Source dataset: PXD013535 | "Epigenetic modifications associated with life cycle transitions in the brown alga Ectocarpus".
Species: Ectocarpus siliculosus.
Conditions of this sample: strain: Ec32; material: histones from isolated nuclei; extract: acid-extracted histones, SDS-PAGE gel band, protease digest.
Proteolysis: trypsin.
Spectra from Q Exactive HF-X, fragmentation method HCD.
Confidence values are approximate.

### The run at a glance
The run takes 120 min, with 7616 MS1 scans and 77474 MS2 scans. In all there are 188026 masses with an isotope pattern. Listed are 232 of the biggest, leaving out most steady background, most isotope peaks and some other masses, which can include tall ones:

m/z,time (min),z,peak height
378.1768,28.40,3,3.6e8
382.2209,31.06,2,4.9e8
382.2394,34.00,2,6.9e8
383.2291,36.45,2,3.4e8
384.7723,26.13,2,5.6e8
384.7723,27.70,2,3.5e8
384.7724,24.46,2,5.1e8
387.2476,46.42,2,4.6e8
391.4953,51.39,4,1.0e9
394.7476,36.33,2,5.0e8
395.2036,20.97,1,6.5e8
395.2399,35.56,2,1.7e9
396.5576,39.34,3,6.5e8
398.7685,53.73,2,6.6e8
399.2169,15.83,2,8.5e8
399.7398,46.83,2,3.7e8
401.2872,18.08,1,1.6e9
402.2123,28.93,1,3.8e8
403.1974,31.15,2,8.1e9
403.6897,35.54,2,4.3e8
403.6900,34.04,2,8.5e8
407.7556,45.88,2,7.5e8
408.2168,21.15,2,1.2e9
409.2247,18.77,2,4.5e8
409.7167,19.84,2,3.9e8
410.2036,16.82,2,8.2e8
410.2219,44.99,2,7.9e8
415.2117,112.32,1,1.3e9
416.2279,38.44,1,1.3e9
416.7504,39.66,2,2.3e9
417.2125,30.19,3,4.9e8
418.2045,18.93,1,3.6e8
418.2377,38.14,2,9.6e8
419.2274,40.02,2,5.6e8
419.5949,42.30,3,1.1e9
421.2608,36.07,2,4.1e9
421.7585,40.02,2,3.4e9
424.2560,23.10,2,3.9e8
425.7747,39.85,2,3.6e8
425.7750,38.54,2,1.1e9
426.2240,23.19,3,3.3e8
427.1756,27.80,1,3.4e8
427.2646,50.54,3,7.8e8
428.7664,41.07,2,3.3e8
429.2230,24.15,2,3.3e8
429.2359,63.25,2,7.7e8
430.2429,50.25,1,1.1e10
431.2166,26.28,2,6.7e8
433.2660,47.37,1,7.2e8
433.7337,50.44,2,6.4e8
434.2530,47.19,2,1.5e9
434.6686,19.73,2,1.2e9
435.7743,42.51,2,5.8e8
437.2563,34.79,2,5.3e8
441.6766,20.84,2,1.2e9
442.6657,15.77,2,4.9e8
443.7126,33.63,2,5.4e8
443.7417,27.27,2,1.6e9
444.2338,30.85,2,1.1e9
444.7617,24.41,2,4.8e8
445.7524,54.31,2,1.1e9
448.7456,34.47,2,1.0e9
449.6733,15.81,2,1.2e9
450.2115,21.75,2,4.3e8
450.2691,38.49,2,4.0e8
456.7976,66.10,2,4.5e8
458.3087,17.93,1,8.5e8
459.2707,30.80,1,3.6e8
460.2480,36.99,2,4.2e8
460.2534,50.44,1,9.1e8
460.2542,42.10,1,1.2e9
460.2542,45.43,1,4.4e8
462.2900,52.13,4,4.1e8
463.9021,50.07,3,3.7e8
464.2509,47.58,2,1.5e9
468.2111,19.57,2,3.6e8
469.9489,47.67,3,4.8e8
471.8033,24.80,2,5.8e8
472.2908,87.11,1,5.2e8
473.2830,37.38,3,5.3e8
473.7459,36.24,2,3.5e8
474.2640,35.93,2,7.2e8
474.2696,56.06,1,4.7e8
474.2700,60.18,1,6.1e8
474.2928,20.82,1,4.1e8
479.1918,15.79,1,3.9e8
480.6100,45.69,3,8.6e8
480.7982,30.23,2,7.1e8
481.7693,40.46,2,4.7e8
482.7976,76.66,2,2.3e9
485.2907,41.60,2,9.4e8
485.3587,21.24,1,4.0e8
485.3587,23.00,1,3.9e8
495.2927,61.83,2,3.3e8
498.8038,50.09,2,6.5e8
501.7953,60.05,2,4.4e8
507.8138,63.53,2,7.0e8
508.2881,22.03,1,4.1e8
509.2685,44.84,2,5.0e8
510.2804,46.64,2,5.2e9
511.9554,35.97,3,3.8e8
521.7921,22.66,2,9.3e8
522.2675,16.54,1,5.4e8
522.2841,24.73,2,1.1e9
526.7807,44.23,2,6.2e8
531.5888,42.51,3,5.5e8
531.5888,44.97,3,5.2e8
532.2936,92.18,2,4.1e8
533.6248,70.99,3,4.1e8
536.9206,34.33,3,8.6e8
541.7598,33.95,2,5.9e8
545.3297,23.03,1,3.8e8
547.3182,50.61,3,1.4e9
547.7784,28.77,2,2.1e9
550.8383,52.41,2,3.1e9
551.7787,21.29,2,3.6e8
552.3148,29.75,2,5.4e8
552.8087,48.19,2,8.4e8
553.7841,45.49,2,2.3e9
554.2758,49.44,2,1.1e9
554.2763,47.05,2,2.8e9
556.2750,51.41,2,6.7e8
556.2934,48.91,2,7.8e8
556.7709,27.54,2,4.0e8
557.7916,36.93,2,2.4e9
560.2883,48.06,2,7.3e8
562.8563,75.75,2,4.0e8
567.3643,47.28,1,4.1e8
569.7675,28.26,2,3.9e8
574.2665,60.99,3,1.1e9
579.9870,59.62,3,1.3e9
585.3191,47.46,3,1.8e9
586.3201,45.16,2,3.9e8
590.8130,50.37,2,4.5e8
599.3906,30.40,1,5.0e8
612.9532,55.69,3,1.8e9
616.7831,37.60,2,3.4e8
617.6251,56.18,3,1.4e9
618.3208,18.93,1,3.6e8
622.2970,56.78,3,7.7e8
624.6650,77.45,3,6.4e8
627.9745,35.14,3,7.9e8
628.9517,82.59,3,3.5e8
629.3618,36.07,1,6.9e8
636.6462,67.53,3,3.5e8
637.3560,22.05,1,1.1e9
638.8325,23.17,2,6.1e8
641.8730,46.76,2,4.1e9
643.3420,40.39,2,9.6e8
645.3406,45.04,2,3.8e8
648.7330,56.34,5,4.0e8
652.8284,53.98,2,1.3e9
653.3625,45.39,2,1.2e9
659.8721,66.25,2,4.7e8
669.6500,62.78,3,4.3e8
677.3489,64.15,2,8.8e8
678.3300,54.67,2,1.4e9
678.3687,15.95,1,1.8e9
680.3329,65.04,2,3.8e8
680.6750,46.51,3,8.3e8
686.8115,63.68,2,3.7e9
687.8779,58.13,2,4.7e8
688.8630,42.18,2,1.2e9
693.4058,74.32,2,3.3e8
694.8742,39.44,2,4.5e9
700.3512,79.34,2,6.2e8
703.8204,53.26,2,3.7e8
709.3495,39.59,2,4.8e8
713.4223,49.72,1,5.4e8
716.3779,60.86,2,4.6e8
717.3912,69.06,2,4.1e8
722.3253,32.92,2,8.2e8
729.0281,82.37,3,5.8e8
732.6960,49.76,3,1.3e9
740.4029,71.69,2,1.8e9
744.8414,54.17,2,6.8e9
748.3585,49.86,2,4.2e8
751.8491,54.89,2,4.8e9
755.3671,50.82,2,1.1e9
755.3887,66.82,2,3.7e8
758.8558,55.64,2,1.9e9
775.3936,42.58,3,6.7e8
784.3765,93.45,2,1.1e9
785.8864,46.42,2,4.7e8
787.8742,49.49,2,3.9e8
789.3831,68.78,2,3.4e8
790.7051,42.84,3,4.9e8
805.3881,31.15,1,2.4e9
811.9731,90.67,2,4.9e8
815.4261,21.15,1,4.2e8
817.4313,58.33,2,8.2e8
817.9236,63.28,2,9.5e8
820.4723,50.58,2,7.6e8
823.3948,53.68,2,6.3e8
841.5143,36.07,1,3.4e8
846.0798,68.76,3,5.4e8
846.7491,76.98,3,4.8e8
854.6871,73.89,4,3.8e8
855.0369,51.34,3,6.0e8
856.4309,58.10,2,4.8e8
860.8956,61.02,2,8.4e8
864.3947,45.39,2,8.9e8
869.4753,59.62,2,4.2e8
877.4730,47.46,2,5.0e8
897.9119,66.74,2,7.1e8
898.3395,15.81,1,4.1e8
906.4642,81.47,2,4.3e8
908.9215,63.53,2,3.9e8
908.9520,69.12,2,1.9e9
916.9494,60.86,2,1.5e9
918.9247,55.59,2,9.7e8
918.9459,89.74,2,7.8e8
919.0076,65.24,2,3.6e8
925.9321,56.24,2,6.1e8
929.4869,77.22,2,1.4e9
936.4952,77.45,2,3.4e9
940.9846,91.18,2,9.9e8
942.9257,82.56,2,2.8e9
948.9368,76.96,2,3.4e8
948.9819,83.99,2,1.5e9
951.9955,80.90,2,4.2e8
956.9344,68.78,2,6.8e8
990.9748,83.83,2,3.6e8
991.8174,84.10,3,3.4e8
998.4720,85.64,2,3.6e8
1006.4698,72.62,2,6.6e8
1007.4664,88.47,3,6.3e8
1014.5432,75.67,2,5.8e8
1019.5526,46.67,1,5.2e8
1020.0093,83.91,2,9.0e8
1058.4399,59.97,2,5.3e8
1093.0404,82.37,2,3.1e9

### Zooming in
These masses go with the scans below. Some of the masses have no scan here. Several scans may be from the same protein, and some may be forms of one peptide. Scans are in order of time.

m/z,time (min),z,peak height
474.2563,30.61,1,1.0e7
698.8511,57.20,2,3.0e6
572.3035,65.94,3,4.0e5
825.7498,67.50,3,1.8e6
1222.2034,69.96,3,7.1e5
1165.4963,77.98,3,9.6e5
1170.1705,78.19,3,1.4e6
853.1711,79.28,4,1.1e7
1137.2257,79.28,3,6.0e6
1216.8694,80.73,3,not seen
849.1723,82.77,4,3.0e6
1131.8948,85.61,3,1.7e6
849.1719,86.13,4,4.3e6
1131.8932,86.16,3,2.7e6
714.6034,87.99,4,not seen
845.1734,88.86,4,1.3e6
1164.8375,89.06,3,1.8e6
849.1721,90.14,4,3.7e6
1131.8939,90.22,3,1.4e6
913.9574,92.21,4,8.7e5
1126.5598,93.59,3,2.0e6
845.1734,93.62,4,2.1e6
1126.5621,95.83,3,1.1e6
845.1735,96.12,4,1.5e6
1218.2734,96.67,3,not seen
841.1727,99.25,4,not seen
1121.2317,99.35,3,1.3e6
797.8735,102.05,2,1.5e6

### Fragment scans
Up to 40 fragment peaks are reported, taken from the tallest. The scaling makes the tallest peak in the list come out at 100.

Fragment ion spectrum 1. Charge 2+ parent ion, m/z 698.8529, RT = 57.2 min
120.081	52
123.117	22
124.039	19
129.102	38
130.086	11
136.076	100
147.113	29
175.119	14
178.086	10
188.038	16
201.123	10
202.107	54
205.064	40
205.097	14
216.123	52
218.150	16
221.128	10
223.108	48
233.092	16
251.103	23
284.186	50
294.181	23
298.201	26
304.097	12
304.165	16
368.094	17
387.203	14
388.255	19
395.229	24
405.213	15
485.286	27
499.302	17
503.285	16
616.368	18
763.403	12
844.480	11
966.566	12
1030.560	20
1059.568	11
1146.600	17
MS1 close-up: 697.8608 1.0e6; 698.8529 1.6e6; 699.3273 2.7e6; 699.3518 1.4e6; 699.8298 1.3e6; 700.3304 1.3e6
Candidate peptides:
  YSSGGTDIIDGIAK (near certain, 99%)
Source protein: Similar to integrin alpha Hr1-like (Esi_0372_0020, D8LLU2)
Peak identities: 129.102 -> y1-H2O+ | 130.086 -> y1-NH3+ | 136.076 -> Imm-Y | 147.113 -> y1+ | 201.123 -> y2-NH3+ | 218.150 -> y2+ | 223.108 -> a2+ | 233.092 -> b2-H2O+ | 251.103 -> b2+ | 388.255 -> y4+ | 503.285 -> y5+ | 616.368 -> y6+ | 844.480 -> y8+ | 1059.568 -> y11+ | 1146.600 -> y12+

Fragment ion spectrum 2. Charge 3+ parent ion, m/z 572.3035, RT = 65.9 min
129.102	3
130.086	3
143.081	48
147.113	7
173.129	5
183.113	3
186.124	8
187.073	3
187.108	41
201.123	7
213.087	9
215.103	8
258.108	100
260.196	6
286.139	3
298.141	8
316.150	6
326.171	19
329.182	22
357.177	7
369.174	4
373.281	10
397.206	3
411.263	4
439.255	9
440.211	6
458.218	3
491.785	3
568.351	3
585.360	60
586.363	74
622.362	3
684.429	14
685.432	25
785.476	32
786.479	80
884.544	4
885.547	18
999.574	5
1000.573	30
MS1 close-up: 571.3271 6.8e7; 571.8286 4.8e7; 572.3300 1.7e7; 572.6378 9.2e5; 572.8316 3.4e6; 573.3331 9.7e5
Candidate peptides: no confident match

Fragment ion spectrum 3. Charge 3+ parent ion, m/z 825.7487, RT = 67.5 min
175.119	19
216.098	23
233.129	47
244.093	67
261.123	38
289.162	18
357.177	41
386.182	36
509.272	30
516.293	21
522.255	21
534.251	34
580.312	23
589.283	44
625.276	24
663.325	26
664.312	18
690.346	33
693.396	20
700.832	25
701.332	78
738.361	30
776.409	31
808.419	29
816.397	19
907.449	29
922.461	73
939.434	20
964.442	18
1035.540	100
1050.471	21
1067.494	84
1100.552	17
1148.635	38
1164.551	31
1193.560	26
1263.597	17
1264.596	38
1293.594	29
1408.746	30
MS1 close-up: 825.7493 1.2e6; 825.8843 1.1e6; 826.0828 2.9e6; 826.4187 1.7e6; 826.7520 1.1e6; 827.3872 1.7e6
Candidate peptides:
  MVHEQLSNQPYIINDLAGAAYK (near certain, 99%)
Source protein: Light harvesting complex protein (LHCP6, D7FNP8)
Peak identities: 233.129 -> internal PY-CO | 261.123 -> internal PY | 357.177 -> internal DLAG | 509.272 -> y5+ | 534.251 -> b9++ | 580.312 -> y6+ | 625.276 -> b5+ | 664.312 -> b11++ | 693.396 -> y7+ | 738.361 -> b6+ | 808.419 -> y8+ | 922.461 -> y9+ | 939.434 -> b8+ | 1035.540 -> y10+ | 1050.471 -> b9-NH3+ | 1067.494 -> b9+ | 1148.635 -> y11+ | 1164.551 -> b10+ | 1408.746 -> y13+

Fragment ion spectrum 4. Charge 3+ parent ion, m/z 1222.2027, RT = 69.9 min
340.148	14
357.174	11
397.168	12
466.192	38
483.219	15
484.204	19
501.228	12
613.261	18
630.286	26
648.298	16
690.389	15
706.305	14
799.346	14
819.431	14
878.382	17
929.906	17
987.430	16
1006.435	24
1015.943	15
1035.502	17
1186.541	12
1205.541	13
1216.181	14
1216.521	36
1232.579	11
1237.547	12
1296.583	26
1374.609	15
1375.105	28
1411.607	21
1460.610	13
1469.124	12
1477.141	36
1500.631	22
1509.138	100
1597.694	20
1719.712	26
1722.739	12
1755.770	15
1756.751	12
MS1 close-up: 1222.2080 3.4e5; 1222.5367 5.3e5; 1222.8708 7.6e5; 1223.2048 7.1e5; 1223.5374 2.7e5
Candidate peptides:
  QVEGSFPGDC[Propionamide]TTGGNIFQSAWDNM[Oxidation]SEETQASKR (long shot, 35%)
Source protein: Light harvesting complex protein (LHCP6, D7FNP8), if the peptide is right
Peak identities: 340.148 -> b3-NH3+ | 357.174 -> b3+ | 397.168 -> b4-NH3+ | 483.219 -> b5-H2O+ | 484.204 -> b5-NH3+ | 501.228 -> b5+ | 630.286 -> b6-H2O+ | 648.298 -> b6+ | 690.389 -> y6+ | 706.305 -> y12++ | 799.346 -> y13++ | 819.431 -> y7+ | 878.382 -> y15++ | 1015.943 -> y17++ | 1035.502 -> y9+ | 1186.541 -> y21++ | 1216.181 -> precursor-H2O+++ | 1216.521 -> precursor-NH3+++ | 1232.579 -> y11-CH4SO+ | 1296.583 -> y11+ | 1374.609 -> y24++ | 1375.105 -> y24++ isotope | 1411.607 -> y12+ | 1460.610 -> y26++ | 1477.141 -> y27-CH4SO++ | 1500.631 -> y27-NH3++ | 1509.138 -> y27++ | 1597.694 -> y13+ | 1755.770 -> y15+

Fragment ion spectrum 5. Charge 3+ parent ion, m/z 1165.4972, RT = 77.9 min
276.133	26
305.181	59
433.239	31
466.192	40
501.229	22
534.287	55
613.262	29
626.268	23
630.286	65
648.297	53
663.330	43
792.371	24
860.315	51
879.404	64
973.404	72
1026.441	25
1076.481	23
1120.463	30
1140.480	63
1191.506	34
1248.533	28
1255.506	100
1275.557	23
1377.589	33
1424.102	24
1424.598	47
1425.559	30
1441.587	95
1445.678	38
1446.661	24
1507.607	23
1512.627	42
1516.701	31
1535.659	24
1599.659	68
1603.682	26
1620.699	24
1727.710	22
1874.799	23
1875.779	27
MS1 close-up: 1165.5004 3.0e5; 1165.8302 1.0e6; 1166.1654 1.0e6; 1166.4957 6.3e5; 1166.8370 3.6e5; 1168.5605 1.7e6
Candidate peptides:
  QVEGSFPGDC[Carbamidomethyl]TTGGNIFQSAWDNM[Oxidation]SEETQASK (near certain, 99%)
Source protein: Light harvesting complex protein (LHCP6, D7FNP8)
Peak identities: 276.133 -> internal FQ | 305.181 -> y3+ | 433.239 -> y4+ | 501.229 -> b5+ | 534.287 -> y5+ | 630.286 -> b6-H2O+ | 648.297 -> b6+ | 663.330 -> y6+ | 792.371 -> y7+ | 879.404 -> y8+ | 1026.441 -> y9+ | 1076.481 -> y10-CH4SO+ | 1140.480 -> y10+ | 1191.506 -> y11-CH4SO+ | 1255.506 -> y11+ | 1377.589 -> y12-CH4SO+ | 1424.102 -> y26++ | 1424.598 -> y26++ isotope | 1441.587 -> y12+ | 1507.607 -> b15+ | 1512.627 -> y13+ | 1535.659 -> y14-CH4SO+ | 1599.659 -> y14+ | 1603.682 -> b16-NH3+ | 1620.699 -> b16+ | 1727.710 -> y15+ | 1874.799 -> y16+

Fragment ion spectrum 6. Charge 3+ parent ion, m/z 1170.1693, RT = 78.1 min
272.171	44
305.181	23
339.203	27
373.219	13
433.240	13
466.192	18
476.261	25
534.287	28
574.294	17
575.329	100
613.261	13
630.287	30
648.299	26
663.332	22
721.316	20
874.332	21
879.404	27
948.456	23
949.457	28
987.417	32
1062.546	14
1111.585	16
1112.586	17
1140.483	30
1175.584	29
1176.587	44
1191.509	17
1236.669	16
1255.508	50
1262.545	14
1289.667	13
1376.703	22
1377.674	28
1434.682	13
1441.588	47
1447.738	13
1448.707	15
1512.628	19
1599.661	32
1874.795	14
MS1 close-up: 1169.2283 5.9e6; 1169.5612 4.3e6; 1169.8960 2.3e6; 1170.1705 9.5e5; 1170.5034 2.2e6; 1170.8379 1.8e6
Candidate peptides:
  QVEGSFPGDC[Propionamide]TTGGNIFQSAWDNM[Oxidation]SEETQASK (long shot, 35%)
Source protein: Light harvesting complex protein (LHCP6, D7FNP8), if the peptide is right
Peak identities: 305.181 -> y3+ | 433.240 -> y4+ | 534.287 -> y5+ | 630.287 -> b6-H2O+ | 648.299 -> b6+ | 663.332 -> y6+ | 879.404 -> y8+ | 1140.483 -> y10+ | 1191.509 -> y11-CH4SO+ | 1255.508 -> y11+ | 1441.588 -> y12+ | 1512.628 -> y13+ | 1599.661 -> y14+ | 1874.795 -> y16+

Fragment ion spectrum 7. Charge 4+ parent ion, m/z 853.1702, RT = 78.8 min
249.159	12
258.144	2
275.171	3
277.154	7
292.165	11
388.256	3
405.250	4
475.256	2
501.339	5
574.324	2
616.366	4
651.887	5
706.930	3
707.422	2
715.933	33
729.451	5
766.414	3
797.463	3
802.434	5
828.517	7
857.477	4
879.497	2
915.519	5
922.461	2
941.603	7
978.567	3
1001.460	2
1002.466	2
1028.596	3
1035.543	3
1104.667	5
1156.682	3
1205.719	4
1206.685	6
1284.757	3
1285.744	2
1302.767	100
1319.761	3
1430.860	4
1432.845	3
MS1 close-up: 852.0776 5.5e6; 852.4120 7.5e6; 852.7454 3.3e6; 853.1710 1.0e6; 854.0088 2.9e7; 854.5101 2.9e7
Candidate peptides:
  AAQM[Oxidation]GILAM[Dioxidation]MVHEQLSNQPYIINDLAGAAYK (long shot, 10%)
  AAQM[Oxidation]GILAMM[Dioxidation]VHEQLSNQPYIINDLAGAAYK (long shot, 10%)
  AAQMGILAM[Dioxidation]M[Oxidation]VHEQLSNQPYIINDLAGAAYK (long shot, 10%)
The doubt is over which residue is modified.
Source protein: Light harvesting complex protein (LHCP6, D7FNP8), if the peptide is right
Peak identities for the leading candidate: 292.165 -> y2-H2O+ | 922.461 -> y9+ | 1001.460 -> b18++ | 1035.543 -> y10+

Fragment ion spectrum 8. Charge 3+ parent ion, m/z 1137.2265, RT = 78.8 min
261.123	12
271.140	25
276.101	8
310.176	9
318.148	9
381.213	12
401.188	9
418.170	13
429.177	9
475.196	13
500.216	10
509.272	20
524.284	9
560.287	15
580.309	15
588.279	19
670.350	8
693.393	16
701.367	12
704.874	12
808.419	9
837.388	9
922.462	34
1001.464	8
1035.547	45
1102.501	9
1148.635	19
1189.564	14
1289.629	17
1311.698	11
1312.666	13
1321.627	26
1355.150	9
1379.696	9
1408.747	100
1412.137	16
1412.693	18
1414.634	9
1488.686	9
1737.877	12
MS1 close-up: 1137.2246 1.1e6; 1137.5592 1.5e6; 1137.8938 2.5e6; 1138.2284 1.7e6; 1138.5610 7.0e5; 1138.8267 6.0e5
Candidate peptides:
  AAQM[Oxidation]GILAM[Dioxidation]MVHEQLSNQPYIINDLAGAAYK (toss-up, 45%)
  AAQM[Oxidation]GILAMM[Dioxidation]VHEQLSNQPYIINDLAGAAYK (toss-up, 40%)
The doubt is over which residue is modified.
Source protein: Light harvesting complex protein (LHCP6, D7FNP8)
Peak identities for the leading candidate: 261.123 -> internal PY | 271.140 -> b3+ | 276.101 -> internal QM[Oxidation] | 310.176 -> y2+ | 318.148 -> internal M[Oxidation]GI | 381.213 -> y3+ | 418.170 -> b4+ | 475.196 -> b5+ | 509.272 -> y5+ | 524.284 -> b6-CH4SO+ | 560.287 -> a6+ | 580.309 -> y6+ | 588.279 -> b6+ | 693.393 -> y7+ | 701.367 -> b7+ | 704.874 -> y13++ | 808.419 -> y8+ | 922.462 -> y9+ | 1001.464 -> b18++ | 1035.547 -> y10+ | 1148.635 -> y11+ | 1311.698 -> y12+ | 1355.150 -> y24++ | 1408.747 -> y13+ | 1737.877 -> y16+

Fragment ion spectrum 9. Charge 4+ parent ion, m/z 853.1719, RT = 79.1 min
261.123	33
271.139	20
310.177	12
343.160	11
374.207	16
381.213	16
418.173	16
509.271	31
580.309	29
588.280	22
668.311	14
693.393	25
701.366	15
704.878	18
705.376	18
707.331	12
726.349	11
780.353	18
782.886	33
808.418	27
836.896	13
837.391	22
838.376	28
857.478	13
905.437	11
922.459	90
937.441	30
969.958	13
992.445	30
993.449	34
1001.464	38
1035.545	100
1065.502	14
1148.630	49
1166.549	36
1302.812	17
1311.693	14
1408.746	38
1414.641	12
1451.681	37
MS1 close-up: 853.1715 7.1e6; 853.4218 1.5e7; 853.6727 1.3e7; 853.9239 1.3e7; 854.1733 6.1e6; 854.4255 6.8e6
Candidate peptides:
  AAQM[Oxidation]GILAMM[Dioxidation]VHEQLSNQPYIINDLAGAAYK (toss-up, 45%)
  AAQM[Oxidation]GILAM[Dioxidation]MVHEQLSNQPYIINDLAGAAYK (toss-up, 40%)
The doubt is over which residue is modified.
Source protein: Light harvesting complex protein (LHCP6, D7FNP8)
Peak identities for the leading candidate: 261.123 -> internal PY | 271.139 -> b3+ | 310.177 -> y2+ | 343.160 -> internal IND | 374.207 -> internal PYI | 381.213 -> y3+ | 418.173 -> b4+ | 509.271 -> y5+ | 580.309 -> y6+ | 588.280 -> b6+ | 693.393 -> y7+ | 701.366 -> b7+ | 704.878 -> y13++ | 705.376 -> y13++ isotope | 780.353 -> b14++ | 808.418 -> y8+ | 836.896 -> b15++ | 837.391 -> b15++ isotope | 905.437 -> y9-NH3+ | 922.459 -> y9+ | 937.441 -> b17++ | 1001.464 -> b18++ | 1035.545 -> y10+ | 1148.630 -> y11+ | 1311.693 -> y12+ | 1408.746 -> y13+

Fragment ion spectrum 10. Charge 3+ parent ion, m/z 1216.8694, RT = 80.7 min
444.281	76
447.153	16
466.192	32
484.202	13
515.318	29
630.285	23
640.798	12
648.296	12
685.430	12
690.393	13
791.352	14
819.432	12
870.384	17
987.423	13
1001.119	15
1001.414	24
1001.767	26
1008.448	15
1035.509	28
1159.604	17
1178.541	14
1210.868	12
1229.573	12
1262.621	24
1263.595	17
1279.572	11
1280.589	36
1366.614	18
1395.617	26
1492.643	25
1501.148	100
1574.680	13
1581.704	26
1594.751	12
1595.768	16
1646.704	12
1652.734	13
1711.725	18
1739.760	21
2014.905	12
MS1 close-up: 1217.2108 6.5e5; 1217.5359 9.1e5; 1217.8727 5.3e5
Candidate peptides:
  QVEGSFPGDC[Propionamide]TTGGNIFQSAWDNMSEETQASKR (toss-up, 40%)
Source protein: Light harvesting complex protein (LHCP6, D7FNP8), if the peptide is right
Peak identities: 484.202 -> b5-NH3+ | 630.285 -> b6-H2O+ | 640.798 -> y11++ | 648.296 -> b6+ | 690.393 -> y6+ | 791.352 -> y13++ | 819.432 -> y7+ | 870.384 -> y15++ | 1035.509 -> y9+ | 1178.541 -> y21++ | 1210.868 -> precursor-H2O+++ | 1279.572 -> y23++ | 1280.589 -> y11+ | 1366.614 -> y24++ | 1395.617 -> y12+ | 1492.643 -> y27-NH3++ | 1501.148 -> y27++ | 1574.680 -> y28++ | 1581.704 -> y13+ | 1646.704 -> y30++ | 1652.734 -> y14+ | 1739.760 -> y15+ | 2014.905 -> y17+

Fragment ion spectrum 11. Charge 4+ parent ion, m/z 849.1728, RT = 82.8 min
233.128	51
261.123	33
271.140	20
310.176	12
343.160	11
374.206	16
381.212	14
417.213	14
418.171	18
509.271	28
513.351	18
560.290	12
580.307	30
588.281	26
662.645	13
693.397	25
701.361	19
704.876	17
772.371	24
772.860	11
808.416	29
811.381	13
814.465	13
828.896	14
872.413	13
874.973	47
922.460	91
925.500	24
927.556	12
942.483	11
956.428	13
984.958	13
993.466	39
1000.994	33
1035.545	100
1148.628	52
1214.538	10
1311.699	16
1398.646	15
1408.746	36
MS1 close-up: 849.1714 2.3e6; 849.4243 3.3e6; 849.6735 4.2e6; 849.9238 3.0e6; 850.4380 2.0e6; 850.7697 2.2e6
Relative to scan 3, this peptide measures about 918.44 Da heavier. Shared peaks include that scan's y5+, y6+, y7+, y8+, y9+, y10+, y11+ and y13+. Moved by the same mass, divided by the ion's charge: scan 3's b9++ to 993.466 (b18++ here).
Candidate peptides:
  AAQM[Oxidation]GILAMM[Oxidation]VHEQLSNQPYIINDLAGAAYK (toss-up, 55%)
  AAQM[Oxidation]GILAM[Oxidation]MVHEQLSNQPYIINDLAGAAYK (toss-up, 45%)
The doubt is over which residue is modified.
Source protein: Light harvesting complex protein (LHCP6, D7FNP8)
Peak identities for the leading candidate: 233.128 -> internal PY-CO | 261.123 -> internal PY | 271.140 -> b3+ | 310.176 -> y2+ | 343.160 -> internal IND | 374.206 -> internal PYI | 381.212 -> y3+ | 418.171 -> b4+ | 509.271 -> y5+ | 580.307 -> y6+ | 588.281 -> b6+ | 693.397 -> y7+ | 701.361 -> b7+ | 704.876 -> y13++ | 808.416 -> y8+ | 828.896 -> b15++ | 872.413 -> b16++ | 922.460 -> y9+ | 984.958 -> b18-NH3++ | 993.466 -> b18++ | 1035.545 -> y10+ | 1148.628 -> y11+ | 1311.699 -> y12+ | 1408.746 -> y13+

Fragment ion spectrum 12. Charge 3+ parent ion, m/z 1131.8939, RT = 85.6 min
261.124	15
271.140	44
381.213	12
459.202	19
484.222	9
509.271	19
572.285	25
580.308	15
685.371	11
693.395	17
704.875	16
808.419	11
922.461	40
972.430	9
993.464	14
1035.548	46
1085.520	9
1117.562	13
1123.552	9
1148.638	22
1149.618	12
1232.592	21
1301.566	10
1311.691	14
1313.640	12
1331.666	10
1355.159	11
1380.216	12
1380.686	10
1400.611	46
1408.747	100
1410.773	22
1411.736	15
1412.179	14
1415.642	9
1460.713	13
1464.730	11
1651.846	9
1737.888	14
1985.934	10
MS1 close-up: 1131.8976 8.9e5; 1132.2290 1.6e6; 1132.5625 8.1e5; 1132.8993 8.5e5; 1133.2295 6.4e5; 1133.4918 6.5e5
Against scan 3, this peptide measures about 918.44 Da heavier. Shared peaks include scan 3's y5+, y6+, y7+, y8+, y9+, y10+, y11+ and y13+. Moved by the same mass, divided by the ion's charge: scan 3's b9+ to 1985.934 (b18+ here), b9++ to 993.464 (b18++ here).
Candidate peptides:
  AAQMGILAM[Oxidation]M[Oxidation]VHEQLSNQPYIINDLAGAAYK (near certain, 99%)
Source protein: Light harvesting complex protein (LHCP6, D7FNP8)
Peak identities: 261.124 -> internal PY | 271.140 -> b3+ | 381.213 -> y3+ | 459.202 -> b5+ | 509.271 -> y5+ | 572.285 -> b6+ | 580.308 -> y6+ | 685.371 -> b7+ | 693.395 -> y7+ | 704.875 -> y13++ | 808.419 -> y8+ | 922.461 -> y9+ | 993.464 -> b18++ | 1035.548 -> y10+ | 1148.638 -> y11+ | 1311.691 -> y12+ | 1355.159 -> y24++ | 1408.747 -> y13+ | 1415.642 -> b13+ | 1737.888 -> y16+ | 1985.934 -> b18+

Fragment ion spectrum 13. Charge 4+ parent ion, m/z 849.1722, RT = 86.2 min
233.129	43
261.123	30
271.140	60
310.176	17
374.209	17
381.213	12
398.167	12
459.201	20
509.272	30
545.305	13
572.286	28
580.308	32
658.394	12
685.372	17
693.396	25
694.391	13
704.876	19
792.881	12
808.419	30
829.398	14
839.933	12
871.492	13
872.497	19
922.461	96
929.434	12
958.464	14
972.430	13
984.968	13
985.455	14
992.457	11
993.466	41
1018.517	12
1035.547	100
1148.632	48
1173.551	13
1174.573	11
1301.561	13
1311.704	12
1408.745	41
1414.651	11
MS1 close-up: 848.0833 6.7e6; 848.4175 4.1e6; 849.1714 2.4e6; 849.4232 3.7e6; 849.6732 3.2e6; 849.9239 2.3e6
The same neutral mass as scan 12, at another charge. Shared peaks include that scan's y7+, y8+, y9+, y10+, y11+, y12+, y13+ and y13++.
Candidate peptides:
  AAQMGILAM[Oxidation]M[Oxidation]VHEQLSNQPYIINDLAGAAYK (near certain, 99%)
Source protein: Light harvesting complex protein (LHCP6, D7FNP8)
Peak identities: 233.129 -> internal PY-CO | 261.123 -> internal PY | 271.140 -> b3+ | 310.176 -> y2+ | 374.209 -> internal PYI | 381.213 -> y3+ | 459.201 -> b5+ | 509.272 -> y5+ | 572.286 -> b6+ | 580.308 -> y6+ | 685.372 -> b7+ | 693.396 -> y7+ | 704.876 -> y13++ | 808.419 -> y8+ | 922.461 -> y9+ | 929.434 -> b17++ | 993.466 -> b18++ | 1018.517 -> y10-NH3+ | 1035.547 -> y10+ | 1148.632 -> y11+ | 1311.704 -> y12+ | 1408.745 -> y13+

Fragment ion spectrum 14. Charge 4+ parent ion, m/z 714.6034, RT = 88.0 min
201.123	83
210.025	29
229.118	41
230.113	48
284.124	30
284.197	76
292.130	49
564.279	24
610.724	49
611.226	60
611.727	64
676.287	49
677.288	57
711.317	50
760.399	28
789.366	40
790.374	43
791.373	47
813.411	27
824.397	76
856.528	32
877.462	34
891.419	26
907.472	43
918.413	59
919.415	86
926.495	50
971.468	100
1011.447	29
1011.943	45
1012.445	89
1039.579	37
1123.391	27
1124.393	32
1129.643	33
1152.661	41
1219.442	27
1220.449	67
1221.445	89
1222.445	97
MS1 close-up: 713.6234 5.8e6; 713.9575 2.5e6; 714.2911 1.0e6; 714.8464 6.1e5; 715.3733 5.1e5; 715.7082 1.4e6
Candidate peptides: no peptide assigned
Several fragments fit a peptide of similar m/z: SGFVMAEGGGVLILESLEHAK/3 at m/z 715.37, with 292.130 -> b3+ | 813.411 -> y7+ | 926.495 -> y8+ | 1039.579 -> y9+ | 1152.661 -> y10+

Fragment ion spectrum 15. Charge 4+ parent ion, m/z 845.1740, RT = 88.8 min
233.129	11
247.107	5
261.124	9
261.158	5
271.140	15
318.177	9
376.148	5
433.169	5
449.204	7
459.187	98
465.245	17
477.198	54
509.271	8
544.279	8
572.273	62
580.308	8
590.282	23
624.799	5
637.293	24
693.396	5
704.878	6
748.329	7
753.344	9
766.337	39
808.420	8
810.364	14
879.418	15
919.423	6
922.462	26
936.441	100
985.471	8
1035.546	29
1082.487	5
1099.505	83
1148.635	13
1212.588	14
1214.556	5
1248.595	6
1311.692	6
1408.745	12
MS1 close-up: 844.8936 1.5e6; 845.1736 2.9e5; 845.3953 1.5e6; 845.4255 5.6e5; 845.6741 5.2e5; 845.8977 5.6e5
Candidate peptides:
  AAQMGILAM[Oxidation]MVHEQLSNQPYIINDLAGAAYK (long shot, 35%)
  AAQMGILAMM[Oxidation]VHEQLSNQPYIINDLAGAAYK (long shot, 35%)
  AAQM[Oxidation]GILAMMVHEQLSNQPYIINDLAGAAYK (long shot, 20%)
The doubt is over which residue is modified.
Source protein: Light harvesting complex protein (LHCP6, D7FNP8)
Peak identities for the leading candidate: 271.140 -> b3+ | 509.271 -> y5+ | 580.308 -> y6+ | 693.396 -> y7+ | 704.878 -> y13++ | 808.420 -> y8+ | 922.462 -> y9+ | 985.471 -> b18++ | 1035.546 -> y10+ | 1148.635 -> y11+ | 1311.692 -> y12+ | 1408.745 -> y13+

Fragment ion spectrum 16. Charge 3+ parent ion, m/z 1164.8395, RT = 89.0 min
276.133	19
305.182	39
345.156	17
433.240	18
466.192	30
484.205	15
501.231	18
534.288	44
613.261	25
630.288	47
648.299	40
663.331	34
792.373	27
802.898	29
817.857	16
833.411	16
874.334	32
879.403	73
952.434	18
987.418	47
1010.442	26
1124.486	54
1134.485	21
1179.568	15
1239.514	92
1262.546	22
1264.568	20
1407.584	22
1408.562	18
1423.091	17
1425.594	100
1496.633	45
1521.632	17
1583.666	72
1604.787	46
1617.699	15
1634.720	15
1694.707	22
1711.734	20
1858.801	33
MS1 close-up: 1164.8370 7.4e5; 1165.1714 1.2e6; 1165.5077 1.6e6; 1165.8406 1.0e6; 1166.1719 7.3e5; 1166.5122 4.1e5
Relative to scan 5, the neutral mass is about 1.97 Da lighter. Recurring here: that scan's b5+, b6+, y3+, y4+, y5+, y6+, y7+ and y8+.
Candidate peptides:
  QVEGSFPGDC[Propionamide]TTGGNIFQSAWDNMSEETQASK (likely, 65%)
Source protein: Light harvesting complex protein (LHCP6, D7FNP8), if the peptide is right
Peak identities: 276.133 -> internal FQ | 305.182 -> y3+ | 345.156 -> internal SAW | 433.240 -> y4+ | 484.205 -> b5-NH3+ | 501.231 -> b5+ | 534.288 -> y5+ | 630.288 -> b6-H2O+ | 648.299 -> b6+ | 663.331 -> y6+ | 792.373 -> y7+ | 879.403 -> y8+ | 1010.442 -> y9+ | 1124.486 -> y10+ | 1239.514 -> y11+ | 1407.584 -> b14+ | 1408.562 -> y12-NH3+ | 1425.594 -> y12+ | 1496.633 -> y13+ | 1521.632 -> b15+ | 1583.666 -> y14+ | 1634.720 -> b16+ | 1694.707 -> y15-NH3+ | 1711.734 -> y15+ | 1858.801 -> y16+

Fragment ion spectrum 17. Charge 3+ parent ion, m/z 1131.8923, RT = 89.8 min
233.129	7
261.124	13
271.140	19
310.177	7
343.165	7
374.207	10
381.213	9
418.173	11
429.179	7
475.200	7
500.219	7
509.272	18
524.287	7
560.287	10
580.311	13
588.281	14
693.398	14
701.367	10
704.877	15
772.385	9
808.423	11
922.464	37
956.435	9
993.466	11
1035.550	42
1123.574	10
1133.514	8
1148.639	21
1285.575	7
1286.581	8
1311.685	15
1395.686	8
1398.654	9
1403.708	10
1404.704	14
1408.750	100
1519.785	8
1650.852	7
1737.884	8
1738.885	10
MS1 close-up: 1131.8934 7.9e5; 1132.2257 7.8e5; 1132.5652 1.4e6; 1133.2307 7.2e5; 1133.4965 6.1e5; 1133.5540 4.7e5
The same neutral mass as scan 13, in a different charge state, but 4 min later. A modification may sit on another residue here, which would move the fragments between the two sites. The peaks in common include scan 13's y7+, y8+, y9+, y10+, y11+, y12+, y13+ and y13++.
Candidate peptides:
  AAQM[Oxidation]GILAM[Oxidation]MVHEQLSNQPYIINDLAGAAYK (toss-up, 50%)
  AAQM[Oxidation]GILAMM[Oxidation]VHEQLSNQPYIINDLAGAAYK (toss-up, 45%)
The doubt is over which residue is modified.
Source protein: Light harvesting complex protein (LHCP6, D7FNP8)
Peak identities for the leading candidate: 233.129 -> internal PY-CO | 261.124 -> internal PY | 271.140 -> b3+ | 310.177 -> y2+ | 343.165 -> internal IND | 374.207 -> internal PYI | 381.213 -> y3+ | 418.173 -> b4+ | 475.200 -> b5+ | 509.272 -> y5+ | 524.287 -> b6-CH4SO+ | 560.287 -> a6+ | 580.311 -> y6+ | 588.281 -> b6+ | 693.398 -> y7+ | 701.367 -> b7+ | 704.877 -> y13++ | 808.423 -> y8+ | 922.464 -> y9+ | 993.466 -> b18++ | 1035.550 -> y10+ | 1148.639 -> y11+ | 1311.685 -> y12+ | 1403.708 -> y25++ | 1408.750 -> y13+ | 1519.785 -> y14-NH3+ | 1650.852 -> y15+ | 1737.884 -> y16+ | 1738.885 -> y16+ isotope

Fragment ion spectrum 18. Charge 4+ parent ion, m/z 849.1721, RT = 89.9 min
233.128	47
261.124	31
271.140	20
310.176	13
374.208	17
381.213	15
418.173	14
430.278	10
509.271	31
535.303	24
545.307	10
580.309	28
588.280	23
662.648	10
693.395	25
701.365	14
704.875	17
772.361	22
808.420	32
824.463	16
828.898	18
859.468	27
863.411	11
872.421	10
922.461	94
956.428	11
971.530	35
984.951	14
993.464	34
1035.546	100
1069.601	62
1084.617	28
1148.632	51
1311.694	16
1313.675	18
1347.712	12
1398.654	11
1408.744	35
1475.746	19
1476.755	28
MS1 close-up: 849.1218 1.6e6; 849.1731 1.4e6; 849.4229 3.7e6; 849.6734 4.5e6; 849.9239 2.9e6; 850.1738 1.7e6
Same precursor as scan 13, but 4 min later. A modification may sit on another residue here, which would move the fragments between the two sites. The peaks in common include scan 13's y7+, y8+, y9+, y10+, y11+, y12+, y13+ and y13++.
Candidate peptides:
  AAQM[Oxidation]GILAMM[Oxidation]VHEQLSNQPYIINDLAGAAYK (toss-up, 50%)
  AAQM[Oxidation]GILAM[Oxidation]MVHEQLSNQPYIINDLAGAAYK (toss-up, 45%)
The doubt is over which residue is modified.
Source protein: Light harvesting complex protein (LHCP6, D7FNP8)
Peak identities for the leading candidate: 233.128 -> internal PY-CO | 261.124 -> internal PY | 271.140 -> b3+ | 310.176 -> y2+ | 374.208 -> internal PYI | 381.213 -> y3+ | 418.173 -> b4+ | 509.271 -> y5+ | 580.309 -> y6+ | 588.280 -> b6+ | 693.395 -> y7+ | 701.365 -> b7+ | 704.875 -> y13++ | 772.361 -> b14++ | 808.420 -> y8+ | 828.898 -> b15++ | 863.411 -> b16-H2O++ | 872.421 -> b16++ | 922.461 -> y9+ | 984.951 -> b18-NH3++ | 993.464 -> b18++ | 1035.546 -> y10+ | 1148.632 -> y11+ | 1311.694 -> y12+ | 1408.744 -> y13+

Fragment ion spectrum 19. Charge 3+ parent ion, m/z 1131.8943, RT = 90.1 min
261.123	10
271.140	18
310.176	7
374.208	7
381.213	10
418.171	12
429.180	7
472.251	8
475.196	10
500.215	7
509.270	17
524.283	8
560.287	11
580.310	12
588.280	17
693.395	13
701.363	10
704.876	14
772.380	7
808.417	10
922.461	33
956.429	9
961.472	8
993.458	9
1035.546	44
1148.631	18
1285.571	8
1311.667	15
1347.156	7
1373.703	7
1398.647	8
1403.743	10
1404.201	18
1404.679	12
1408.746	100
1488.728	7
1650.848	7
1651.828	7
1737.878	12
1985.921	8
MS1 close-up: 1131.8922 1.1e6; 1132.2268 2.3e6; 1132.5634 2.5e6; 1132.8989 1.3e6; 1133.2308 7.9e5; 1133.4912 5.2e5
Same precursor as scan 12, but 5 min later. A modification may sit on another residue here, which would move the fragments between the two sites. Recurring here: that scan's y7+, y8+, y9+, y10+, y11+, y13+, y13++ and y16+.
Candidate peptides:
  AAQM[Oxidation]GILAM[Oxidation]MVHEQLSNQPYIINDLAGAAYK (toss-up, 50%)
  AAQM[Oxidation]GILAMM[Oxidation]VHEQLSNQPYIINDLAGAAYK (toss-up, 50%)
The doubt is over which residue is modified.
Source protein: Light harvesting complex protein (LHCP6, D7FNP8)
Peak identities for the leading candidate: 261.123 -> internal PY | 271.140 -> b3+ | 310.176 -> y2+ | 374.208 -> internal PYI | 381.213 -> y3+ | 418.171 -> b4+ | 475.196 -> b5+ | 509.270 -> y5+ | 524.283 -> b6-CH4SO+ | 560.287 -> a6+ | 580.310 -> y6+ | 588.280 -> b6+ | 693.395 -> y7+ | 701.363 -> b7+ | 704.876 -> y13++ | 808.417 -> y8+ | 922.461 -> y9+ | 993.458 -> b18++ | 1035.546 -> y10+ | 1148.631 -> y11+ | 1347.156 -> y24++ | 1408.746 -> y13+ | 1650.848 -> y15+ | 1737.878 -> y16+ | 1985.921 -> b18+

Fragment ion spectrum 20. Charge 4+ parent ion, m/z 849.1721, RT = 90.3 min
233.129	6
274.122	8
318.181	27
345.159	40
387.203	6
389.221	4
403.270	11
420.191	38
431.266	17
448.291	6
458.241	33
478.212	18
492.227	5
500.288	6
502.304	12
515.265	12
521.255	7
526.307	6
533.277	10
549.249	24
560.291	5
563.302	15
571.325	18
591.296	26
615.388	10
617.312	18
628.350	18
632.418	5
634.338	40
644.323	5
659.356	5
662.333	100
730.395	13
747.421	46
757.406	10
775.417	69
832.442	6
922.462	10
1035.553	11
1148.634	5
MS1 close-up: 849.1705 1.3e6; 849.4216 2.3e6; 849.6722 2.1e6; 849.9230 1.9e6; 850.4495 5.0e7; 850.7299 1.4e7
Candidate peptides:
  AAQM[Oxidation]GILAM[Oxidation]MVHEQLSNQPYIINDLAGAAYK (long shot, 20%)
  AAQM[Oxidation]GILAMM[Oxidation]VHEQLSNQPYIINDLAGAAYK (long shot, 20%)
  AAQMGILAM[Oxidation]M[Oxidation]VHEQLSNQPYIINDLAGAAYK (long shot, 20%)
The doubt is over which residue is modified.
Source protein: Light harvesting complex protein (LHCP6, D7FNP8), if the peptide is right
Peak identities for the leading candidate: 922.462 -> y9+ | 1035.553 -> y10+ | 1148.634 -> y11+

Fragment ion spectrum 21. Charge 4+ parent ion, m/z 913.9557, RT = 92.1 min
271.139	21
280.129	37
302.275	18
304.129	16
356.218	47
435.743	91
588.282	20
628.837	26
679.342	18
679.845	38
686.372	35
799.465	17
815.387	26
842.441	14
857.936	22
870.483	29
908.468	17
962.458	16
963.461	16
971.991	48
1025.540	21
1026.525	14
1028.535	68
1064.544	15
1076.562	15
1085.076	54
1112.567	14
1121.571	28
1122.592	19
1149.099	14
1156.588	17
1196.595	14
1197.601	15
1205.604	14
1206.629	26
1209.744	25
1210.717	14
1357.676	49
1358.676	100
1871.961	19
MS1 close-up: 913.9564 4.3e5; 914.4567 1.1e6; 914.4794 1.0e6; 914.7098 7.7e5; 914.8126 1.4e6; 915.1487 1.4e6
Candidate peptides: none found

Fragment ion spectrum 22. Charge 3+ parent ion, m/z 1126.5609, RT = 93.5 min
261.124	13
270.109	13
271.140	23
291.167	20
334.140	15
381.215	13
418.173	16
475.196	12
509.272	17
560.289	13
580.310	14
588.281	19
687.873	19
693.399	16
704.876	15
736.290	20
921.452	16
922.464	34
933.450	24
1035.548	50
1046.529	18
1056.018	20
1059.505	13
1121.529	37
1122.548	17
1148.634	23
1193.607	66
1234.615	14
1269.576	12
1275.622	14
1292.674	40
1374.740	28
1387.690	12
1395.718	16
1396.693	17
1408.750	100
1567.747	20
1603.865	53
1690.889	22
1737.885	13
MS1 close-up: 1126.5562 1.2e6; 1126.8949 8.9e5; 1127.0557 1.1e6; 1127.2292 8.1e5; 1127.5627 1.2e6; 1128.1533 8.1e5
Against scan 13, this peptide measures about 16.00 Da lighter. Shared peaks include that scan's y5+, y6+, y7+, y9+, y10+, y11+, y13+ and y13++. Moved by the same mass, divided by the ion's charge: scan 13's b17++ to 921.452.
Candidate peptides:
  AAQM[Oxidation]GILAMMVHEQLSNQPYIINDLAGAAYK (very likely, 90%)
Source protein: Light harvesting complex protein (LHCP6, D7FNP8)
Peak identities: 261.124 -> internal PY | 271.140 -> b3+ | 381.215 -> y3+ | 418.173 -> b4+ | 475.196 -> b5+ | 509.272 -> y5+ | 560.289 -> a6+ | 580.310 -> y6+ | 588.281 -> b6+ | 693.399 -> y7+ | 704.876 -> y13++ | 921.452 -> b17++ | 922.464 -> y9+ | 1035.548 -> y10+ | 1148.634 -> y11+ | 1395.718 -> y25++ | 1408.750 -> y13+ | 1737.885 -> y16+
Looks chimeric with: VADEM[Oxidation]SPTLVFIDEIDAVGSK/2 at m/z 1126.55, with 291.167 -> y3+ | 933.450 -> y9+ | 1059.505 -> b10+ | 1193.607 -> y11+ | 1292.674 -> y12+ | 1603.865 -> y15+ | 1690.889 -> y16+

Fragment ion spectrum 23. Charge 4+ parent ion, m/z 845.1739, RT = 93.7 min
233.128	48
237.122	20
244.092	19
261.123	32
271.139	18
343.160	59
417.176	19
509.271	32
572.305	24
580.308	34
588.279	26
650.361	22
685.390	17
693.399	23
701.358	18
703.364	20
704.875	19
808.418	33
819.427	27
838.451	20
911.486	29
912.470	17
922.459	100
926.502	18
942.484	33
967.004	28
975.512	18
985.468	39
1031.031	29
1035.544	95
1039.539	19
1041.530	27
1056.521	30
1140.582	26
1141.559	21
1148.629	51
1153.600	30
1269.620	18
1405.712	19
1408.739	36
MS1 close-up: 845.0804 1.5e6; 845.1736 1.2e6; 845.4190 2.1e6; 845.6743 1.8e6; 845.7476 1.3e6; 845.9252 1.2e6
Same neutral mass as scan 22, in a different charge state and at about the same time. The peaks in common include scan 22's b6+, y5+, y6+, y9+, y10+, y11+, y13+ and y13++.
Candidate peptides:
  AAQM[Oxidation]GILAMMVHEQLSNQPYIINDLAGAAYK (very likely, 85%)
Source protein: Light harvesting complex protein (LHCP6, D7FNP8)
Peak identities: 233.128 -> internal PY-CO | 261.123 -> internal PY | 271.139 -> b3+ | 343.160 -> internal IND | 509.271 -> y5+ | 580.308 -> y6+ | 588.279 -> b6+ | 701.358 -> b7+ | 704.875 -> y13++ | 808.418 -> y8+ | 922.459 -> y9+ | 985.468 -> b18++ | 1035.544 -> y10+ | 1148.629 -> y11+ | 1408.739 -> y13+

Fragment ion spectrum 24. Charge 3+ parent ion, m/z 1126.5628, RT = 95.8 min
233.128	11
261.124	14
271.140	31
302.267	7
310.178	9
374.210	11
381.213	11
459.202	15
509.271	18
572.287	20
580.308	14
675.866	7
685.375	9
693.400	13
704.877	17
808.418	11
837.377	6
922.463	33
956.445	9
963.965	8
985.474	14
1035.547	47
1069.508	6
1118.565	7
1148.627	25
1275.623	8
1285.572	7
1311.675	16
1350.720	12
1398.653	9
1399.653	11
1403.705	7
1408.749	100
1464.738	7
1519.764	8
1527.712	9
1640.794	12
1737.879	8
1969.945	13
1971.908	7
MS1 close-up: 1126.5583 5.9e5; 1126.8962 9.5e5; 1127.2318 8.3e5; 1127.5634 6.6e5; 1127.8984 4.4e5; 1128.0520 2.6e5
Same neutral mass as scan 23, at another charge, but 2 min later. A modification may sit on another residue here, which would move the fragments between the two sites. The peaks in common include scan 23's y5+, y6+, y8+, y9+, y10+, y11+, y13+ and y13++.
Candidate peptides:
  AAQMGILAM[Oxidation]MVHEQLSNQPYIINDLAGAAYK (toss-up, 50%)
  AAQMGILAMM[Oxidation]VHEQLSNQPYIINDLAGAAYK (toss-up, 45%)
The doubt is over which residue is modified.
Source protein: Light harvesting complex protein (LHCP6, D7FNP8)
Peak identities for the leading candidate: 233.128 -> internal PY-CO | 261.124 -> internal PY | 271.140 -> b3+ | 310.178 -> y2+ | 374.210 -> internal PYI | 381.213 -> y3+ | 459.202 -> b5+ | 509.271 -> y5+ | 572.287 -> b6+ | 580.308 -> y6+ | 685.375 -> b7+ | 693.400 -> y7+ | 704.877 -> y13++ | 808.418 -> y8+ | 922.463 -> y9+ | 985.474 -> b18++ | 1035.547 -> y10+ | 1148.627 -> y11+ | 1399.653 -> b13+ | 1403.705 -> y25++ | 1408.749 -> y13+ | 1527.712 -> b14+ | 1640.794 -> b15+ | 1737.879 -> y16+ | 1969.945 -> b18+

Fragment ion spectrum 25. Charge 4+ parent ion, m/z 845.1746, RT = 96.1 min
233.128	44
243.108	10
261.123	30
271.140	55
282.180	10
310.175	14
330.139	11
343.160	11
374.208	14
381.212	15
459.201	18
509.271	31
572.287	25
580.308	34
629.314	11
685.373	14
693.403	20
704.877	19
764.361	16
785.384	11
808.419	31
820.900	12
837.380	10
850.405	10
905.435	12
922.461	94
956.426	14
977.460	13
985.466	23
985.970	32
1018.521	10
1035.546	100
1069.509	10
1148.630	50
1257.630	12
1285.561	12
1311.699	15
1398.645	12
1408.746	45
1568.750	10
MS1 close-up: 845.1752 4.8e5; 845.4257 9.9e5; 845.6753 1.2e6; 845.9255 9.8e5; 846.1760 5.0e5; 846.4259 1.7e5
The same precursor as scan 23, but 2 min later. A modification may sit on another residue here, which would move the fragments between the two sites. Shared peaks include that scan's y5+, y6+, y8+, y9+, y10+, y11+, y13+ and y13++.
Candidate peptides:
  AAQMGILAMM[Oxidation]VHEQLSNQPYIINDLAGAAYK (toss-up, 55%)
  AAQMGILAM[Oxidation]MVHEQLSNQPYIINDLAGAAYK (toss-up, 45%)
The doubt is over which residue is modified.
Source protein: Light harvesting complex protein (LHCP6, D7FNP8)
Peak identities for the leading candidate: 233.128 -> internal PY-CO | 243.108 -> internal NQ | 261.123 -> internal PY | 271.140 -> b3+ | 310.175 -> y2+ | 330.139 -> internal SNQ | 343.160 -> internal IND | 374.208 -> internal PYI | 381.212 -> y3+ | 459.201 -> b5+ | 509.271 -> y5+ | 572.287 -> b6+ | 580.308 -> y6+ | 685.373 -> b7+ | 704.877 -> y13++ | 764.361 -> b14++ | 808.419 -> y8+ | 820.900 -> b15++ | 905.435 -> y9-NH3+ | 922.461 -> y9+ | 985.466 -> b18++ | 985.970 -> b18++ isotope | 1018.521 -> y10-NH3+ | 1035.546 -> y10+ | 1148.630 -> y11+ | 1311.699 -> y12+ | 1408.746 -> y13+

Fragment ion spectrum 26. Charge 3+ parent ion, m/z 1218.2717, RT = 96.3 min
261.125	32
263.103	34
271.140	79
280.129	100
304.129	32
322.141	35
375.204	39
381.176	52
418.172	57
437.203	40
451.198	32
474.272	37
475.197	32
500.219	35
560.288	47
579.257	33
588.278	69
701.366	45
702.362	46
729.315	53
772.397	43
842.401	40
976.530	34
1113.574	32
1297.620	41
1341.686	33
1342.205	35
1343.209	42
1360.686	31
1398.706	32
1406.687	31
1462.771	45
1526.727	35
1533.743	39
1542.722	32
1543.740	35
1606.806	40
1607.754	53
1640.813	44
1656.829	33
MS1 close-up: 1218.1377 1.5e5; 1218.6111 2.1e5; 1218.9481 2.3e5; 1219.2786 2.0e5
Candidate peptides: no peptide assigned

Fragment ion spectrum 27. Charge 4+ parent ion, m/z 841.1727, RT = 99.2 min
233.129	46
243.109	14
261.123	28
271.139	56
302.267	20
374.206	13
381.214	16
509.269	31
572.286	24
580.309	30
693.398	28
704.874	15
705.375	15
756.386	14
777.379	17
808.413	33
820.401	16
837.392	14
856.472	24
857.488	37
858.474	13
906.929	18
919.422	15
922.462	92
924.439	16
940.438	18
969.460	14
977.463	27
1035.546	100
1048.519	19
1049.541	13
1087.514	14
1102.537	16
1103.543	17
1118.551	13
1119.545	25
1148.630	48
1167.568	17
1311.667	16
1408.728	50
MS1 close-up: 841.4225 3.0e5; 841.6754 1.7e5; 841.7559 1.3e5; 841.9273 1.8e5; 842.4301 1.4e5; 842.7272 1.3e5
Compared with scan 22, the neutral mass is about 16.00 Da lighter. The peaks in common include that scan's y5+, y6+, y7+, y9+, y10+, y11+, y13+ and y13++. Moved by the same mass: that scan's b6+ to 572.286.
Candidate peptides:
  AAQMGILAMMVHEQLSNQPYIINDLAGAAYK (very likely, 90%)
Source protein: Light harvesting complex protein (LHCP6, D7FNP8)
Peak identities: 233.129 -> internal PY-CO | 243.109 -> internal NQ | 261.123 -> internal PY | 271.139 -> b3+ | 374.206 -> internal PYI | 381.214 -> y3+ | 509.269 -> y5+ | 572.286 -> b6+ | 580.309 -> y6+ | 693.398 -> y7+ | 704.874 -> y13++ | 705.375 -> y13++ isotope | 808.413 -> y8+ | 922.462 -> y9+ | 977.463 -> b18++ | 1035.546 -> y10+ | 1148.630 -> y11+ | 1408.728 -> y13+

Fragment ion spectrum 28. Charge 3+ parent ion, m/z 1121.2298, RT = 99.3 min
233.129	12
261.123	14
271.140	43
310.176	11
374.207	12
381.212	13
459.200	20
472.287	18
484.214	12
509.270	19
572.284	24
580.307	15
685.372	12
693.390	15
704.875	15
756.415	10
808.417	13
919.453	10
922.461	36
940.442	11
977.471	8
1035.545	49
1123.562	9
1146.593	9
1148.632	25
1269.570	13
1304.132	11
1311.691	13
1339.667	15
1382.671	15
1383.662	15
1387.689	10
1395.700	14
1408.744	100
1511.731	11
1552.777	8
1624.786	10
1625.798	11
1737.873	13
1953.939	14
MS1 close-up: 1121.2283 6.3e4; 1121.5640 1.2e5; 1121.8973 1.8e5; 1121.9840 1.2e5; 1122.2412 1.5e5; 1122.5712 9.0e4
The same neutral mass as scan 27, at another charge and at about the same time. Recurring here: that scan's y6+, y7+, y8+, y9+, y10+, y11+, y13+ and y13++.
Candidate peptides:
  AAQMGILAMMVHEQLSNQPYIINDLAGAAYK (near certain, 99%)
Source protein: Light harvesting complex protein (LHCP6, D7FNP8)
Peak identities: 233.129 -> internal PY-CO | 261.123 -> internal PY | 271.140 -> b3+ | 310.176 -> y2+ | 374.207 -> internal PYI | 381.212 -> y3+ | 459.200 -> b5+ | 509.270 -> y5+ | 572.284 -> b6+ | 580.307 -> y6+ | 685.372 -> b7+ | 693.390 -> y7+ | 704.875 -> y13++ | 808.417 -> y8+ | 922.461 -> y9+ | 977.471 -> b18++ | 1035.545 -> y10+ | 1148.632 -> y11+ | 1311.691 -> y12+ | 1382.671 -> b25-H2O++ | 1383.662 -> b13+ | 1395.700 -> y25++ | 1408.744 -> y13+ | 1624.786 -> b15+ | 1625.798 -> b15+ isotope | 1737.873 -> y16+ | 1953.939 -> b18+

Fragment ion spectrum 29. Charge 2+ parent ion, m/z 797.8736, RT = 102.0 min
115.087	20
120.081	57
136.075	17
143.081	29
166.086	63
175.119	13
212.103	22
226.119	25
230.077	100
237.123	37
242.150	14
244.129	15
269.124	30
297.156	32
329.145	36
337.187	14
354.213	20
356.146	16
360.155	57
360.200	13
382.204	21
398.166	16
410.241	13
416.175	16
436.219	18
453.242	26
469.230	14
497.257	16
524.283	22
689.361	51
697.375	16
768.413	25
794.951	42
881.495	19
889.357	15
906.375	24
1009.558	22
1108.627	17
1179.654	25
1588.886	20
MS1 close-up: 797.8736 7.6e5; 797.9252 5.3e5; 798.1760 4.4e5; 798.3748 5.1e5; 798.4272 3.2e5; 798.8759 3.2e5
Candidate peptides:
  DNVSFEDVPNGLAAF (very likely, 90%)
Source protein: Light harvesting complex protein (LHCP6, D7FNP8)
Peak identities: 120.081 -> Imm-F | 166.086 -> y1+ | 230.077 -> b2+ | 237.123 -> y2+ | 242.150 -> internal GLA | 269.124 -> internal PNG | 329.145 -> b3+ | 398.166 -> b4-H2O+ | 416.175 -> b4+ | 453.242 -> internal PNGLA | 524.283 -> internal PNGLAA | 689.361 -> y7+ | 889.357 -> b8-NH3+ | 906.375 -> b8+

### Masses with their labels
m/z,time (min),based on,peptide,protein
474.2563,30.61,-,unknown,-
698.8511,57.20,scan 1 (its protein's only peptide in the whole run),YSSGGTDIIDGIAK,Similar to integrin alpha Hr1-like (D8LLU2) (rests on one peptide)
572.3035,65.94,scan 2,unknown,-
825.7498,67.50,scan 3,MVHEQLSNQPYIINDLAGAAYK,LHCP6
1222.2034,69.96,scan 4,QVEGSFPGDC[Propionamide]TTGGNIFQSAWDNM[Oxidation]SEETQASKR (only a guess),"LHCP6, if the peptide is right"
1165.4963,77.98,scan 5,QVEGSFPGDC[Carbamidomethyl]TTGGNIFQSAWDNM[Oxidation]SEETQASK,LHCP6
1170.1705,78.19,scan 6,QVEGSFPGDC[Propionamide]TTGGNIFQSAWDNM[Oxidation]SEETQASK (only a guess),"LHCP6, if the peptide is right"
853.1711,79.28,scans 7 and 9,AAQM[Oxidation]GILAMM[Dioxidation]VHEQLSNQPYIINDLAGAAYK (site uncertain),LHCP6
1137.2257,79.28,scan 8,AAQM[Oxidation]GILAM[Dioxidation]MVHEQLSNQPYIINDLAGAAYK (site uncertain),LHCP6
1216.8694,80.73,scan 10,QVEGSFPGDC[Propionamide]TTGGNIFQSAWDNMSEETQASKR (only a guess),"LHCP6, if the peptide is right"
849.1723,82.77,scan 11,AAQM[Oxidation]GILAMM[Oxidation]VHEQLSNQPYIINDLAGAAYK (site uncertain),LHCP6
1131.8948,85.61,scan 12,AAQMGILAM[Oxidation]M[Oxidation]VHEQLSNQPYIINDLAGAAYK,LHCP6
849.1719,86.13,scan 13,AAQMGILAM[Oxidation]M[Oxidation]VHEQLSNQPYIINDLAGAAYK,LHCP6
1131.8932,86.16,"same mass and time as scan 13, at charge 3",AAQMGILAM[Oxidation]M[Oxidation]VHEQLSNQPYIINDLAGAAYK,LHCP6
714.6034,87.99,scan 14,unknown,-
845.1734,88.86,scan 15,AAQMGILAM[Oxidation]MVHEQLSNQPYIINDLAGAAYK (site uncertain),LHCP6
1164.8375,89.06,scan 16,QVEGSFPGDC[Propionamide]TTGGNIFQSAWDNMSEETQASK (uncertain),"LHCP6, if the peptide is right"
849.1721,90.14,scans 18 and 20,AAQM[Oxidation]GILAMM[Oxidation]VHEQLSNQPYIINDLAGAAYK (site uncertain),LHCP6
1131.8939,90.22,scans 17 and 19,AAQM[Oxidation]GILAM[Oxidation]MVHEQLSNQPYIINDLAGAAYK (site uncertain),LHCP6
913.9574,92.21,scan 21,unknown,-
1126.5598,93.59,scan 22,AAQM[Oxidation]GILAMMVHEQLSNQPYIINDLAGAAYK,LHCP6
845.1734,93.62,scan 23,AAQM[Oxidation]GILAMMVHEQLSNQPYIINDLAGAAYK,LHCP6
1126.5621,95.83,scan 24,AAQMGILAM[Oxidation]MVHEQLSNQPYIINDLAGAAYK (site uncertain),LHCP6
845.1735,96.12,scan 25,AAQMGILAMM[Oxidation]VHEQLSNQPYIINDLAGAAYK (site uncertain),LHCP6
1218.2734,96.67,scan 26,unknown,-
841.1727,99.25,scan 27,AAQMGILAMMVHEQLSNQPYIINDLAGAAYK,LHCP6
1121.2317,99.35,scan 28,AAQMGILAMMVHEQLSNQPYIINDLAGAAYK,LHCP6
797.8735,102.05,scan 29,DNVSFEDVPNGLAAF,LHCP6

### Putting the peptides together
- Scans 3, 5, 8, 9, 11, 12, 13, 15, 17, 18, 19, 22, 23, 24, 25, 27, 28 and 29: 4 peptides of Light harvesting complex protein (LHCP6, D7FNP8). These scans cover residues 67-81, 106-137 and 147-177 of its 179 residues. Scans 4, 6, 7, 10, 16 and 20 may belong here too.